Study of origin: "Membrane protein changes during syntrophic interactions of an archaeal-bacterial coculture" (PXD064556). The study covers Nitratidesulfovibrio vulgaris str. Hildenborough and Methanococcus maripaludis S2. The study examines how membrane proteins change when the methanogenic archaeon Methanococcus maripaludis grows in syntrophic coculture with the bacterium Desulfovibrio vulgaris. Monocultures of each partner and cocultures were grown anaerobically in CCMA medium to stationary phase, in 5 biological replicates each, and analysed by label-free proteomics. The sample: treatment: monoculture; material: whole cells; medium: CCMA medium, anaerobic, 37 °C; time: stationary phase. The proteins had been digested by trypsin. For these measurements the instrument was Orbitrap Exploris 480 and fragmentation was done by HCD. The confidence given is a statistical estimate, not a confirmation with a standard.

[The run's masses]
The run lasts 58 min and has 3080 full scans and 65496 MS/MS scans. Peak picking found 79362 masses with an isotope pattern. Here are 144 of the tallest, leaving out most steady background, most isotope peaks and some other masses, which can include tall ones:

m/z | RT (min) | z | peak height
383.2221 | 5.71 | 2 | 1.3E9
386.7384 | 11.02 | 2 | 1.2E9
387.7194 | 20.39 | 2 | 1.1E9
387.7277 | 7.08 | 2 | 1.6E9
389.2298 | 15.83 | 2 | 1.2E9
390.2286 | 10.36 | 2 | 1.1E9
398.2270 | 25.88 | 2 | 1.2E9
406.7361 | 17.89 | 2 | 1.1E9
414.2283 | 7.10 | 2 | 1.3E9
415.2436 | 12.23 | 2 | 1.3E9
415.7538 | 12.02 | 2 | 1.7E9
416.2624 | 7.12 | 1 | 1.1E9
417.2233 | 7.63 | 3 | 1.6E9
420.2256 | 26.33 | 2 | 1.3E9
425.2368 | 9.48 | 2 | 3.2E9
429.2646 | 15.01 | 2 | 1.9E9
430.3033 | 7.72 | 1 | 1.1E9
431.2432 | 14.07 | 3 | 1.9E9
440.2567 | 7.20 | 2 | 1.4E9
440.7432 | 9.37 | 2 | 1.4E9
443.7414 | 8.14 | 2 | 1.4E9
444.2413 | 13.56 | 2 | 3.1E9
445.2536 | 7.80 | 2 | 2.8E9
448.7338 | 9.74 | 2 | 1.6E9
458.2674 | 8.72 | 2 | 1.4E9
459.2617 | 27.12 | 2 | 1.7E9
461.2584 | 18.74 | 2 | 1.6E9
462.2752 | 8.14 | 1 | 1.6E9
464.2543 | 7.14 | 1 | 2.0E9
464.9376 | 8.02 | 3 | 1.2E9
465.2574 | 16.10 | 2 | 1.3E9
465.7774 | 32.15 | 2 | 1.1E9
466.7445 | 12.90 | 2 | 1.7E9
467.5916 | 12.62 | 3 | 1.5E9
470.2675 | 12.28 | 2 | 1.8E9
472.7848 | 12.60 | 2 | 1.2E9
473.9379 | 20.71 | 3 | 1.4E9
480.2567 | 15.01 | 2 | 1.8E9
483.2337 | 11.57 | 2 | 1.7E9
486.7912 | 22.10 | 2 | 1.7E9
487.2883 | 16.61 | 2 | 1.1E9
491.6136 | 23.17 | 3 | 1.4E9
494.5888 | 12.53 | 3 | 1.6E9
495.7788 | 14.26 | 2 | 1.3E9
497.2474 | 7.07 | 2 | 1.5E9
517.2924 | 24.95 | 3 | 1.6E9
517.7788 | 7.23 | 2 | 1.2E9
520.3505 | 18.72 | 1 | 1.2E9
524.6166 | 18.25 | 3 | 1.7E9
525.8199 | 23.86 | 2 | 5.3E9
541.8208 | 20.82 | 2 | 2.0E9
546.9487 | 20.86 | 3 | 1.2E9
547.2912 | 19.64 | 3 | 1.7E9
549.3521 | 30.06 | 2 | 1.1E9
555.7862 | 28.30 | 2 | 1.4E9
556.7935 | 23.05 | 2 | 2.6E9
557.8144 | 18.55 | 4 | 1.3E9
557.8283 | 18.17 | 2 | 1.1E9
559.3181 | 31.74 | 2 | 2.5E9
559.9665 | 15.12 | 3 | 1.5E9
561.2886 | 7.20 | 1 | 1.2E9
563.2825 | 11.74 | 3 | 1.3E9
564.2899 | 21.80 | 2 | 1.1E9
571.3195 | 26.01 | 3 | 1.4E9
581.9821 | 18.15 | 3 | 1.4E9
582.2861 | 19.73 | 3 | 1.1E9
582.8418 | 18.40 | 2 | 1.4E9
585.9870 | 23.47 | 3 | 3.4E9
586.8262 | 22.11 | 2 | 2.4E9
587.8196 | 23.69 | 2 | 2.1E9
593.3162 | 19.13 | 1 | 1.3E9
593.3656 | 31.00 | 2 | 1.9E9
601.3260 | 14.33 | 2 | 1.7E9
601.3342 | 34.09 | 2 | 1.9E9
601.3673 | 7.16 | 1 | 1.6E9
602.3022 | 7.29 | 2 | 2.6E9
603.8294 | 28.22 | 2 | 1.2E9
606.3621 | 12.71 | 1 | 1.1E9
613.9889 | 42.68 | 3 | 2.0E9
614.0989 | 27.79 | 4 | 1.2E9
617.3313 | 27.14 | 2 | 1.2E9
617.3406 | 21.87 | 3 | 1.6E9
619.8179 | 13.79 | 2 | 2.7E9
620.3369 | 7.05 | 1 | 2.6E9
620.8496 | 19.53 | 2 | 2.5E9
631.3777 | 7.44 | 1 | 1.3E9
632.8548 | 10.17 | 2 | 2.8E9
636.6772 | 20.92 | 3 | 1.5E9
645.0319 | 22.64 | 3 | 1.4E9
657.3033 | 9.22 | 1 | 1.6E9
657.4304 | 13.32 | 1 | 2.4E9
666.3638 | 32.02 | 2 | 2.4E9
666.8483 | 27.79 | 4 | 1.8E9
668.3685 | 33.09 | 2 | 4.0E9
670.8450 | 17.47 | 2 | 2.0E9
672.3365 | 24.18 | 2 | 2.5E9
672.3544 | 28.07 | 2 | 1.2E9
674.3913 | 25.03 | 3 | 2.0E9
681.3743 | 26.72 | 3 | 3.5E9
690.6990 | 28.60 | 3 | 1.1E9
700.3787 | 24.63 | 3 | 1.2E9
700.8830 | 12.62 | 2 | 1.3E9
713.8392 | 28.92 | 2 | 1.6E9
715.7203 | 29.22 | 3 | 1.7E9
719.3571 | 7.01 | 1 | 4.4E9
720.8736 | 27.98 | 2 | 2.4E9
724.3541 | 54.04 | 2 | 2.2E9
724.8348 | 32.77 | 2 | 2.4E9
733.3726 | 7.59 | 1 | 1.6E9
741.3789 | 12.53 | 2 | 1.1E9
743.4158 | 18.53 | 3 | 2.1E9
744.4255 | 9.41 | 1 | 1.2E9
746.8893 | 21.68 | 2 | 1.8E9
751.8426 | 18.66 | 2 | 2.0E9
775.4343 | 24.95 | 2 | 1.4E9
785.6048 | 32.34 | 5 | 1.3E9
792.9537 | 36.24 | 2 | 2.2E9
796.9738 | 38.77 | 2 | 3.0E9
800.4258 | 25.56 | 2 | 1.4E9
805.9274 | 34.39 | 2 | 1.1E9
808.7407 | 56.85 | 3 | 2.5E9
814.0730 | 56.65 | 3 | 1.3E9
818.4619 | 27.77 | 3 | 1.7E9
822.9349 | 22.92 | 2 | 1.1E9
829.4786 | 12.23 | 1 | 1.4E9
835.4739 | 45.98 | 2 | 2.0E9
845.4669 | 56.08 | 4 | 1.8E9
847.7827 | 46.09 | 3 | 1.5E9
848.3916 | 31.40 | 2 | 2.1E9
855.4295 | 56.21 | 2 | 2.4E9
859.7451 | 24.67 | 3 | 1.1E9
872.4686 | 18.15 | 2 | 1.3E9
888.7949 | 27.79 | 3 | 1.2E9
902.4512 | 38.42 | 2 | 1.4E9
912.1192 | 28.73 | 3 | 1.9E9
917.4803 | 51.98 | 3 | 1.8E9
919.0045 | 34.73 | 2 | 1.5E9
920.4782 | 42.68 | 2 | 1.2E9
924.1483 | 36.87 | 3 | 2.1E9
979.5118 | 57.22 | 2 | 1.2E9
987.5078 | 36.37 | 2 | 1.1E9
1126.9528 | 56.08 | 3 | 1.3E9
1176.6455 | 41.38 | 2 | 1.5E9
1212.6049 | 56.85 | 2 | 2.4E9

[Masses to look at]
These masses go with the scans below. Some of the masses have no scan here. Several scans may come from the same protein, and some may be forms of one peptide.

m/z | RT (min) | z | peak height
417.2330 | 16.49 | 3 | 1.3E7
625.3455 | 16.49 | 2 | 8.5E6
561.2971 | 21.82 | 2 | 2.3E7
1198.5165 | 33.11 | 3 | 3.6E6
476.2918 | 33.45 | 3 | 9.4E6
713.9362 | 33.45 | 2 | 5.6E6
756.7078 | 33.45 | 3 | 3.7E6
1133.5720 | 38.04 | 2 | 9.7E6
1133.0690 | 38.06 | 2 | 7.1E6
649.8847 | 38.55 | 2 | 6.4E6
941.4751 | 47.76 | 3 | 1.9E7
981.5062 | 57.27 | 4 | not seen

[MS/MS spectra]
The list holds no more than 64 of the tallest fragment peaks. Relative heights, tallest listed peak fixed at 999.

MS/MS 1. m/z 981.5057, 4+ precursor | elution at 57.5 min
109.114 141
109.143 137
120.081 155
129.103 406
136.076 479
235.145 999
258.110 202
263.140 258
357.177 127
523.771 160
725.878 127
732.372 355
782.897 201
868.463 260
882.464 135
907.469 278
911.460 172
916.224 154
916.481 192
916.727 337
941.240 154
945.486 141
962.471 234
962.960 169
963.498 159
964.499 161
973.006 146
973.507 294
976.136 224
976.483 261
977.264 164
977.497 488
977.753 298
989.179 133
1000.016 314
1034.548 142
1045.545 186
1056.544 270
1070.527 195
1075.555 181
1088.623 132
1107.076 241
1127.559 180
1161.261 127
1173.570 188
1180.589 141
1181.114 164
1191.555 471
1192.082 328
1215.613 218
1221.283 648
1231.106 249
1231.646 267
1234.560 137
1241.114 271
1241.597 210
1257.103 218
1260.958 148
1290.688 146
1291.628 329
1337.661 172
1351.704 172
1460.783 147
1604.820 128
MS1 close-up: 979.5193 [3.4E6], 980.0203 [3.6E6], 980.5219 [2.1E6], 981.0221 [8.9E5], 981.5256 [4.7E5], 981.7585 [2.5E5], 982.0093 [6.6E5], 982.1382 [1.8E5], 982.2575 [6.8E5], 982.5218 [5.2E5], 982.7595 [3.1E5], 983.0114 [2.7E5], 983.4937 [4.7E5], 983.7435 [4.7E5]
Match: unknown

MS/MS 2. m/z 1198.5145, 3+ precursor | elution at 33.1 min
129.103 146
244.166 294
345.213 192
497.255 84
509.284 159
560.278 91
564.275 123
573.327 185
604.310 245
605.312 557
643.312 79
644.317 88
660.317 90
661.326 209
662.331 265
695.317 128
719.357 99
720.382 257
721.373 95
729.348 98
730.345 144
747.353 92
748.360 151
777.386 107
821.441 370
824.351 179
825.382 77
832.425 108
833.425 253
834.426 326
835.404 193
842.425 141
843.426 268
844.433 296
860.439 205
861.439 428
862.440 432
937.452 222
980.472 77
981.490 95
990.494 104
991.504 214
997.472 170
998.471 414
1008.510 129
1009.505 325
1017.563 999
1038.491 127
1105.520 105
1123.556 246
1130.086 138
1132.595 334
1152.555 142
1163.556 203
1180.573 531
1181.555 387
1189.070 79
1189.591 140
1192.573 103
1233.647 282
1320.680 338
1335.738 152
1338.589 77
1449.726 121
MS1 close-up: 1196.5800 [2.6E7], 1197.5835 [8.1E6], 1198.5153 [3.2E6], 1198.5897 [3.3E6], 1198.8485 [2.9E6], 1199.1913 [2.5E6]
Match: SSKNFMELTNGESDDDDEEESTDPVTFDITPK with an M+1 precursor, probability 70%; SSKNFMELTN[Deamidated]GESDDDDEEESTDPVTFDITPK, probability 30%
Assigned peaks (top candidate): 244.166: y2+; 345.213: y3+; 573.327: y5+; 720.382: y6+; 821.441: y7+; 1017.563: y9+; 509.284: y9++; 1132.595: y10+; 1233.647: y11+; 1320.680: y12+; 1449.726: y13+; 564.275: b5+; 695.317: b6+; 824.351: b7+; 937.452: b8+; 1038.491: b9+; 1152.555: b10+; 1338.589: b12+; 129.103: y1-H2O+

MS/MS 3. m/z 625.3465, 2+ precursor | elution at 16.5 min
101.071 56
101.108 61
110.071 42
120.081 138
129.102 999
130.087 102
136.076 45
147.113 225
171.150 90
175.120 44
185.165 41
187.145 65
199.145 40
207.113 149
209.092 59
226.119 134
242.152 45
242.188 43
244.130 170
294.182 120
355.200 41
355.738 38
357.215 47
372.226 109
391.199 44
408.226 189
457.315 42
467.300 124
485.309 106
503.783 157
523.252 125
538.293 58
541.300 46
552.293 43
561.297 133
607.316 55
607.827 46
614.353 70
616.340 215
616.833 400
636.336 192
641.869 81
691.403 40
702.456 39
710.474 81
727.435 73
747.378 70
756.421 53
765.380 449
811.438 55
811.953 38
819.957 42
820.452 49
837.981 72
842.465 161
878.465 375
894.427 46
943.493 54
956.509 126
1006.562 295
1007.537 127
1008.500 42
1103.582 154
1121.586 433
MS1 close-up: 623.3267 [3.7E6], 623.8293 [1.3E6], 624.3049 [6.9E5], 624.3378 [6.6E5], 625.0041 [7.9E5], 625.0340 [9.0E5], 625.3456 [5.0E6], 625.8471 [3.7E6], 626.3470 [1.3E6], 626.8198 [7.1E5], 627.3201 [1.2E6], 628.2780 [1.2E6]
Match: KDKIELDNFK, probability 99%
Assigned peaks: 147.113: y1+; 294.182: y2+; 408.226: y3+; 523.252: y4+; 636.336: y5+; 765.380: y6+; 878.465: y7+; 1006.562: y8+; 503.783: y8++; 1121.586: y9+; 561.297: y9++; 244.130: b2+; 372.226: b3+; 485.309: b4+; 614.353: b5+; 727.435: b6+; 842.465: b7+; 956.509: b8+; 1103.582: b9+; 552.293: b9++; 129.102: y1-H2O+; 130.087: y1-NH3+; 391.199: y3-NH3+; 226.119: b2-H2O+; 355.200: b3-NH3+; 467.300: b4-H2O+; 101.108: a1+; 457.315: a4+; 616.340: prec-H2O++; 616.833: prec-NH3++; 242.188: int(KI); 357.215: int(DKI); 120.081: immonium F

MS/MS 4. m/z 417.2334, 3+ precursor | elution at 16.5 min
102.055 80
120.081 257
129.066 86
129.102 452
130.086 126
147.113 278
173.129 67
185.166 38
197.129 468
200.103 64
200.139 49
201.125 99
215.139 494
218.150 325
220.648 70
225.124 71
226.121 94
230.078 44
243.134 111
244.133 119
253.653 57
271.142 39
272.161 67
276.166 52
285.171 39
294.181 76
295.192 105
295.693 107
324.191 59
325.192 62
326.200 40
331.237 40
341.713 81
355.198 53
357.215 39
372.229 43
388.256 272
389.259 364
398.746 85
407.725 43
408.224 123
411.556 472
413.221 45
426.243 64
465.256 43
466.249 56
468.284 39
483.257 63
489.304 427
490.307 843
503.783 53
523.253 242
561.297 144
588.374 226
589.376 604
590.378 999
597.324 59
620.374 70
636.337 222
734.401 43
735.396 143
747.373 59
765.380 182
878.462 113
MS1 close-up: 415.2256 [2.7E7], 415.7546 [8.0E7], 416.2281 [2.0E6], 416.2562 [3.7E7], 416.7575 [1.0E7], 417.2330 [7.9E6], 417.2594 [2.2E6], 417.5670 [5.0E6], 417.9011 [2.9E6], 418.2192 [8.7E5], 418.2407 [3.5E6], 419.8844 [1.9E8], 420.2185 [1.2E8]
The same neutral mass as scan 3, at another charge and at about the same time. The peaks in common include that scan's y2+, y3+, y4+, y5+, y6+, y7+, y8++ and y9++.
Match: KDKIELDNFK, probability 99%
Assigned peaks: 147.113: y1+; 294.181: y2+; 408.224: y3+; 523.253: y4+; 636.337: y5+; 765.380: y6+; 878.462: y7+; 503.783: y8++; 561.297: y9++; 244.133: b2+; 372.229: b3+; 129.102: y1-H2O+; 130.086: y1-NH3+; 747.373: y6-H2O+; 226.121: b2-H2O+; 355.198: b3-NH3+; 468.284: b4-NH3+; 597.324: b5-NH3+; 413.221: b7-NH3++; 411.556: prec-NH3+++; 357.215: int(DKI); 102.055: immonium E; 120.081: immonium F
Probable co-eluting peptide: EIVTGLAK [z=2] - 218.150: y2+; 243.134: b2+; 331.237: y3+; 388.256: y4+; 489.304: y5+; 588.374: y6+

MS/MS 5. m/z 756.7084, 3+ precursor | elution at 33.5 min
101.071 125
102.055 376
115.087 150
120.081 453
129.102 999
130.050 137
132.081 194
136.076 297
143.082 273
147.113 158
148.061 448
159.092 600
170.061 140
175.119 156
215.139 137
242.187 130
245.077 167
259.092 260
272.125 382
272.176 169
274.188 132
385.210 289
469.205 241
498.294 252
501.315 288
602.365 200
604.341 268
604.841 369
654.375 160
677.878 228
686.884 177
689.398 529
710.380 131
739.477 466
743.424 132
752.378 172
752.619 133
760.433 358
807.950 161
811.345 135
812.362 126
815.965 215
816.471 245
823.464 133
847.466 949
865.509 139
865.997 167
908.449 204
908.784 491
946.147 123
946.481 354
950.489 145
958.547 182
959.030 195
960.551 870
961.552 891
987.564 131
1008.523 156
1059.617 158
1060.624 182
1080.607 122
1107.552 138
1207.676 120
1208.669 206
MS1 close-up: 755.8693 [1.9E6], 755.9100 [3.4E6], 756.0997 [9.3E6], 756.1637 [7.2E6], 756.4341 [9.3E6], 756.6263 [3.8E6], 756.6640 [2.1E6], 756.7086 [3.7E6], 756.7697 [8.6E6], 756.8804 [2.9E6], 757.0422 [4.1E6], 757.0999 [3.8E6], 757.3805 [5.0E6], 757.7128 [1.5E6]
Match: LKGGKEFNIVNATIEFDDEE, probability 90%
Assigned peaks: 148.061: y1+; 242.187: b2+; 760.433: b7+; 987.564: b9+; 686.884: b13++; 743.424: b14++; 807.950: b15++; 130.050: y1-H2O+; 259.092: y2-H2O+; 677.878: b13-H2O++; 102.055: immonium E; 120.081: immonium F
Probable co-eluting peptide: AAELLKIPENQVLSASTGVIGR [z=3] - 143.082: b2+; 175.119: y1+; 272.125: b3+; 385.210: b4+; 498.294: b5+; 501.315: y5+; 602.365: y6+; 689.398: y7+; 739.477: b7+; 847.466: y9+; 960.551: y10+; 1059.617: y11+; 1207.676: b11+

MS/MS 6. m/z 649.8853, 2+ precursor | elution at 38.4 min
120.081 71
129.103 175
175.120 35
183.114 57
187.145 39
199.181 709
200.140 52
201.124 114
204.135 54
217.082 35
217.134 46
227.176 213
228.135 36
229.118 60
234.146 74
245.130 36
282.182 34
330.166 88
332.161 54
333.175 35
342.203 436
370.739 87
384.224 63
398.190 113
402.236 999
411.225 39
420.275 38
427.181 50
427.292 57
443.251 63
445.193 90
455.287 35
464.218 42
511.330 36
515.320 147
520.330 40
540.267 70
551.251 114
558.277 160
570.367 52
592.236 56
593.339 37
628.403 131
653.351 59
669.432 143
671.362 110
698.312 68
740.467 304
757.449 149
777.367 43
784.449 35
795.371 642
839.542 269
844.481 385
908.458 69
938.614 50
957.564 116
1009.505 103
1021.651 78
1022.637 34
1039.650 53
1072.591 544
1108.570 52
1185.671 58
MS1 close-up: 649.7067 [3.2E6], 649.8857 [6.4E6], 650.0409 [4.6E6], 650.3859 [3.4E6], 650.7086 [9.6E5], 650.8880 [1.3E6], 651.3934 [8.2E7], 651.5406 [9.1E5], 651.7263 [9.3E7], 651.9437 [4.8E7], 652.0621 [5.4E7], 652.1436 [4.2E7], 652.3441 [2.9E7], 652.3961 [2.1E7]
Match: LIDLSEIIPASK, probability 99%
Assigned peaks: 234.146: y2+; 402.236: y4+; 515.320: y5+; 628.403: y6+; 757.449: y7+; 844.481: y8+; 957.564: y9+; 1072.591: y10+; 1185.671: y11+; 593.339: y11++; 227.176: b2+; 342.203: b3+; 455.287: b4+; 671.362: b6+; 784.449: b7+; 129.103: y1-H2O+; 384.224: y4-H2O+; 653.351: b6-H2O+; 199.181: a2+; 427.292: a4+; 183.114: int(LS-H2O); 201.124: int(LS); 217.082: int(SE); 229.118: int(ID); 282.182: int(IPA); 330.166: int(LSE); 443.251: int(LSEI); 445.193: int(DLSE)
Probable co-eluting peptide: KVGALTVAVVTLPFSMEGK [z=3] - 204.135: y2+; 333.175: y3+; 464.218: y4+; 551.251: y5+; 669.432: b7+; 740.467: b8+; 795.371: y7+; 839.542: b9+; 908.458: y8+; 1009.505: y9+; 1039.650: b11+; 1108.570: y10+

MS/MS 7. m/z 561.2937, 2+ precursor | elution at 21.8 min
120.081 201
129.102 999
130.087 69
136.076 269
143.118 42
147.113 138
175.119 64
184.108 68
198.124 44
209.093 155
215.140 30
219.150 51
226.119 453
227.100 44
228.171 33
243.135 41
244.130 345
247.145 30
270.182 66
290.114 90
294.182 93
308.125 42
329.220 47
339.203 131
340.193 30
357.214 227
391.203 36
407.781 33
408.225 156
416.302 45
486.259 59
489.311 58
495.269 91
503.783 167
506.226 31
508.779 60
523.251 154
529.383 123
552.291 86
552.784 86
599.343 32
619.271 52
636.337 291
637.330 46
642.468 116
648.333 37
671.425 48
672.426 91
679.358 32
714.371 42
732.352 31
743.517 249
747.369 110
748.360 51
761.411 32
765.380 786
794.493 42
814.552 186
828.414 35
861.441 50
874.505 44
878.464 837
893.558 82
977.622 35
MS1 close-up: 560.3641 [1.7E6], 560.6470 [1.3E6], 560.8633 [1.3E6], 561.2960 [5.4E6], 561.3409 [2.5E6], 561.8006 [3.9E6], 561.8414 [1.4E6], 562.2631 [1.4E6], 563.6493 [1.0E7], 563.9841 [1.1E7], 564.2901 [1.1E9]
Relative to scan 4, this peptide measures about 128.11 Da lighter. Shared peaks include scan 4's y1+, y2+, y3+, y4+, y5+, y6+, y7+ and y8++. Moved by the same mass: scan 4's b3+ to 244.130 (b2+ here).
Match: DKIELDNFK, probability 90%
Assigned peaks: 147.113: y1+; 294.182: y2+; 408.225: y3+; 523.251: y4+; 636.337: y5+; 765.380: y6+; 878.464: y7+; 503.783: y8++; 244.130: b2+; 357.214: b3+; 486.259: b4+; 599.343: b5+; 714.371: b6+; 828.414: b7+; 129.102: y1-H2O+; 130.087: y1-NH3+; 391.203: y3-NH3+; 506.226: y4-NH3+; 747.369: y6-H2O+; 748.360: y6-NH3+; 861.441: y7-NH3+; 495.269: y8-NH3++; 226.119: b2-H2O+; 339.203: b3-H2O+; 329.220: a3+; 552.291: prec-H2O++; 552.784: prec-NH3++; 215.140: int(IE-CO); 243.135: int(IE); 120.081: immonium F

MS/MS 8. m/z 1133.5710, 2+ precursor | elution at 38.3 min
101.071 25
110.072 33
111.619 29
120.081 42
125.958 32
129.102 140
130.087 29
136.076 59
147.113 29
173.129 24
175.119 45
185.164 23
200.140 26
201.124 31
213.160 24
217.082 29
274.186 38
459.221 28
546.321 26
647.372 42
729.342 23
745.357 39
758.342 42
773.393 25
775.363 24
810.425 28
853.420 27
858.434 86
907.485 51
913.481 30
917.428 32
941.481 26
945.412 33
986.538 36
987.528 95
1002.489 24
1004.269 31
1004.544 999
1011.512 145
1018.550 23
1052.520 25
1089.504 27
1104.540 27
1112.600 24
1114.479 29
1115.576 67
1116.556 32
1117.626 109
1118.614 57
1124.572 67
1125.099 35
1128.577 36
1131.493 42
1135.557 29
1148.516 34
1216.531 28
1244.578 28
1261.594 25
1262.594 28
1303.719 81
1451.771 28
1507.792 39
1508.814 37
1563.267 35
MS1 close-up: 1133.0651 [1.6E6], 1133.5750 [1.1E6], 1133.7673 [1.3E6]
Match: SELNGQEGFWIPPYTTANIK with an M+1 precursor, probability 99%
Assigned peaks: 147.113: y1+; 546.321: y5+; 647.372: y6+; 810.425: y7+; 907.485: y8+; 1004.544: y9+; 1117.626: y10+; 1303.719: y11+; 1507.792: y13+; 217.082: b2+; 758.342: b7+; 1148.516: b10+; 1261.594: b11+; 129.102: y1-H2O+; 130.087: y1-NH3+; 986.538: y9-H2O+; 987.528: y9-NH3+; 945.412: b9-NH3+; 1131.493: b10-NH3+; 1244.578: b11-NH3+; 1124.572: prec-NH3++; 459.221: int(PPYT); 101.071: immonium Q; 120.081: immonium F; 136.076: immonium Y; 1262.594: b11+ isotope

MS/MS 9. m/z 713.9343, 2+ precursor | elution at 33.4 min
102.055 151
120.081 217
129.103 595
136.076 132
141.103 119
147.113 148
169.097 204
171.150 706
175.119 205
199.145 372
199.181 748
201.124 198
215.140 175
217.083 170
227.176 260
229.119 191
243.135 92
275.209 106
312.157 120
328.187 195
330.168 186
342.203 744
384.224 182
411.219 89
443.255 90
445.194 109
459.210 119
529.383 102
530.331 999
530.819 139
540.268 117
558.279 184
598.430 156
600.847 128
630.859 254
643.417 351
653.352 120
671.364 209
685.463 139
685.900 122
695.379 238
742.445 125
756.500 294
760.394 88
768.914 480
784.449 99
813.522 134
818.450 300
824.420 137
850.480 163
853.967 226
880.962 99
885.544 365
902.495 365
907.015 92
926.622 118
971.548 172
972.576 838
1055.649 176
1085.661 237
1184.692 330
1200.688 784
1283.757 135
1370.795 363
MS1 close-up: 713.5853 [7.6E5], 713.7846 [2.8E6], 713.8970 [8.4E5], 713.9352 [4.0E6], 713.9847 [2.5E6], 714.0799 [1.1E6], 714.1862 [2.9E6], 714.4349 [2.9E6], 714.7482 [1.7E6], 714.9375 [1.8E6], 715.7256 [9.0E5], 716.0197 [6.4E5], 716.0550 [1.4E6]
Relative to scan 6, this peptide measures about 128.10 Da heavier. The peaks in common include that scan's b2+, b3+, b6+ and b7+. Shifted by that mass: scan 6's y4+ to 530.331 (y5+ here), y5+ to 643.417 (y6+ here), y6+ to 756.500 (y7+ here), y7+ to 885.544 (y8+ here), y8+ to 972.576 (y9+ here).
Match: LIDLSEIIPASKK, probability 99%
Assigned peaks: 147.113: y1+; 275.209: y2+; 530.331: y5+; 643.417: y6+; 756.500: y7+; 885.544: y8+; 972.576: y9+; 1085.661: y10+; 1200.688: y11+; 600.847: y11++; 227.176: b2+; 342.203: b3+; 671.364: b6+; 784.449: b7+; 129.103: y1-H2O+; 653.352: b6-H2O+; 199.181: a2+; 141.103: int(PA-CO); 169.097: int(PA); 201.124: int(LS); 215.140: int(EI-CO); 217.083: int(SE); 229.119: int(ID); 243.135: int(EI); 312.157: int(LSE-H2O); 330.168: int(LSE); 384.224: int(PASK); 443.255: int(LSEI); 445.194: int(DLSE); 102.055: immonium E

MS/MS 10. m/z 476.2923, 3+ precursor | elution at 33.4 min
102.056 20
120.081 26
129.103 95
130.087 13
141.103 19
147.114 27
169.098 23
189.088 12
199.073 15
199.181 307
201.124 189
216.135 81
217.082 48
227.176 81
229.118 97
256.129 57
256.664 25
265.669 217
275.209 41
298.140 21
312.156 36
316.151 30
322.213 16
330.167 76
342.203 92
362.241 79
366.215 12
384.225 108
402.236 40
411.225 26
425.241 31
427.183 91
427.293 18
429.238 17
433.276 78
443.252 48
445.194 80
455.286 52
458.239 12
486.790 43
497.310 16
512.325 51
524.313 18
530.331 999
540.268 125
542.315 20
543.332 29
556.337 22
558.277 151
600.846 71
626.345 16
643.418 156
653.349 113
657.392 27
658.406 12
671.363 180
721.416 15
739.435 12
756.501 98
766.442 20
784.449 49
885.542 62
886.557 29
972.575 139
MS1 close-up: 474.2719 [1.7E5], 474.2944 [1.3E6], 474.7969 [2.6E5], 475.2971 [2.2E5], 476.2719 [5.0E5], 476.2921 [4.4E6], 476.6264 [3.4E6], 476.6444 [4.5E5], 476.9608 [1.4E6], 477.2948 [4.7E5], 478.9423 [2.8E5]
The same neutral mass as scan 9, in a different charge state and at about the same time. Shared peaks include scan 9's y1+, y2+, y5+, y6+, y7+, y8+, y9+ and y11++.
Match: LIDLSEIIPASKK, probability 99%
Assigned peaks: 147.114: y1+; 275.209: y2+; 362.241: y3+; 433.276: y4+; 530.331: y5+; 265.669: y5++; 643.418: y6+; 322.213: y6++; 756.501: y7+; 885.542: y8+; 972.575: y9+; 486.790: y9++; 543.332: y10++; 600.846: y11++; 657.392: y12++; 227.176: b2+; 342.203: b3+; 455.286: b4+; 542.315: b5+; 671.363: b6+; 784.449: b7+; 129.103: y1-H2O+; 130.087: y1-NH3+; 512.325: y5-H2O+; 256.664: y5-H2O++; 524.313: b5-H2O+; 653.349: b6-H2O+; 766.442: b7-H2O+; 199.181: a2+; 427.293: a4+; 141.103: int(PA-CO); 169.098: int(PA); 189.088: int(SE-CO); 199.073: int(SE-H2O); 201.124: int(LS); 216.135: int(SK); 217.082: int(SE); 229.118: int(ID); 256.129: int(PAS); 298.140: int(DLS-H2O); 312.156: int(LSE-H2O); 316.151: int(DLS); 330.167: int(LSE); 384.225: int(PASK); 429.238: int(IDLS); 443.252: int(LSEI); 445.194: int(DLSE); 102.056: immonium E

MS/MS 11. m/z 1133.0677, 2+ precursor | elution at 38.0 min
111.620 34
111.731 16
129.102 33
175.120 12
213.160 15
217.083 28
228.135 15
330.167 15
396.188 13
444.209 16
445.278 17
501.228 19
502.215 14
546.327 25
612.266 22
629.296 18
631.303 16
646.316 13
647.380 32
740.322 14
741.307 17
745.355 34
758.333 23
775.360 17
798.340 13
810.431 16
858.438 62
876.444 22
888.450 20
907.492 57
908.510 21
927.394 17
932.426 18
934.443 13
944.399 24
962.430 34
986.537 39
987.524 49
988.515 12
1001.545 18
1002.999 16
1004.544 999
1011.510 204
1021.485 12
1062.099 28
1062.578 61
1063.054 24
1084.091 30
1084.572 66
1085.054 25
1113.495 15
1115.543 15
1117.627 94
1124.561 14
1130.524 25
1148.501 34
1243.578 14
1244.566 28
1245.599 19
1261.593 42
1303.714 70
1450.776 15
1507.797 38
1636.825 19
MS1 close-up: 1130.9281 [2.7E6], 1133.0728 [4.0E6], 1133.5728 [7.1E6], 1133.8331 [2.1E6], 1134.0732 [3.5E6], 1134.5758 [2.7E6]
Match: SELNGQEGFWIPPYTTANIK, probability 99%
Assigned peaks: 445.278: y4+; 546.327: y5+; 647.380: y6+; 810.431: y7+; 907.492: y8+; 1004.544: y9+; 1117.627: y10+; 1303.714: y11+; 1450.776: y12+; 1507.797: y13+; 1636.825: y14+; 217.083: b2+; 330.167: b3+; 444.209: b4+; 501.228: b5+; 629.296: b6+; 758.333: b7+; 962.430: b9+; 1148.501: b10+; 1261.593: b11+; 129.102: y1-H2O+; 986.537: y9-H2O+; 987.524: y9-NH3+; 612.266: b6-NH3+; 740.322: b7-H2O+; 741.307: b7-NH3+; 1243.578: b11-H2O+; 1244.566: b11-NH3+; 1124.561: prec-NH3++; 228.135: int(LN)

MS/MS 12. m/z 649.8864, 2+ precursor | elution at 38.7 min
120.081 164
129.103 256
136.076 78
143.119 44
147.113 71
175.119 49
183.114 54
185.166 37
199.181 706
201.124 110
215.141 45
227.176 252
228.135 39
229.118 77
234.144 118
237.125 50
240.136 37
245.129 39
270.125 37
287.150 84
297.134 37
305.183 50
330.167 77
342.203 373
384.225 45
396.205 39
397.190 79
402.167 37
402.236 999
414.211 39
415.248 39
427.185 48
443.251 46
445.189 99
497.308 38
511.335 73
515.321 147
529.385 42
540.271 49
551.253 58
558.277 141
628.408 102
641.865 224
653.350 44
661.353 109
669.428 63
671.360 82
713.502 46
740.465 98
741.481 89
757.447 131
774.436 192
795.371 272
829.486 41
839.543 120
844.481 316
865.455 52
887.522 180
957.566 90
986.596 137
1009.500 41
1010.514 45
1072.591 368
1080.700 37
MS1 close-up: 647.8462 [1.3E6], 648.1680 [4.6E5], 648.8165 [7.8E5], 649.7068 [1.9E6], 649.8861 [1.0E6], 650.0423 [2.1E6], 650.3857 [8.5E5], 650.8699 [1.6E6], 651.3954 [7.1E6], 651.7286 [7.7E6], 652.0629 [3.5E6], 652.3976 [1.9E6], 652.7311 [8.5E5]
Same precursor as scan 6 and at about the same time. The peaks in common include that scan's y2+, y4+, y5+, y6+, y7+, y8+, y9+ and y10+.
Match: LIDLSEIIPASK, probability 99%
Assigned peaks: 147.113: y1+; 234.144: y2+; 305.183: y3+; 402.236: y4+; 515.321: y5+; 628.408: y6+; 757.447: y7+; 844.481: y8+; 957.566: y9+; 1072.591: y10+; 227.176: b2+; 342.203: b3+; 671.360: b6+; 129.103: y1-H2O+; 384.225: y4-H2O+; 497.308: y5-H2O+; 653.350: b6-H2O+; 199.181: a2+; 183.114: int(LS-H2O); 201.124: int(LS); 229.118: int(ID); 330.167: int(LSE); 443.251: int(LSEI)
Probable co-eluting peptide: KVGALTVAVVTLPFSMEGK [z=3] - 551.253: y5+; 669.428: b7+; 740.465: b8+; 795.371: y7+; 839.543: b9+; 1009.500: y9+

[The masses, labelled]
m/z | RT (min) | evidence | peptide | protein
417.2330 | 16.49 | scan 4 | KDKIELDNFK | Uncharacterized protein (Q6M0N5)
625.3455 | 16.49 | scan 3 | KDKIELDNFK | Uncharacterized protein (Q6M0N5)
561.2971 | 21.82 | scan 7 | DKIELDNFK | Uncharacterized protein (Q6M0N5)
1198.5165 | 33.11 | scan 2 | SSKNFMELTNGESDDDDEEESTDPVTFDITPK with an M+1 precursor (uncertain) | Uncharacterized protein (Q6M0N5)
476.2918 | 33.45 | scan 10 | LIDLSEIIPASKK | Uncharacterized protein (Q6M0N5)
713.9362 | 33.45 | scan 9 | LIDLSEIIPASKK | Uncharacterized protein (Q6M0N5)
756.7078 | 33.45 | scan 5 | LKGGKEFNIVNATIEFDDEE | hypA
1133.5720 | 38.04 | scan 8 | SELNGQEGFWIPPYTTANIK with an M+1 precursor | Uncharacterized protein (Q6M0N5)
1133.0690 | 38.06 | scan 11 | SELNGQEGFWIPPYTTANIK | Uncharacterized protein (Q6M0N5)
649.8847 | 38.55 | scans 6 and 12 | LIDLSEIIPASK | Uncharacterized protein (Q6M0N5)
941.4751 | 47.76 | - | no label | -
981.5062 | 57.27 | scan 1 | no label | -

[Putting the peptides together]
- Scans 2, 3, 4, 6, 7, 8, 9, 10, 11 and 12: 6 peptides of Uncharacterized protein (MMP0235, Q6M0N5). These scans cover residues 66-117 and 157-178 of its 297 residues.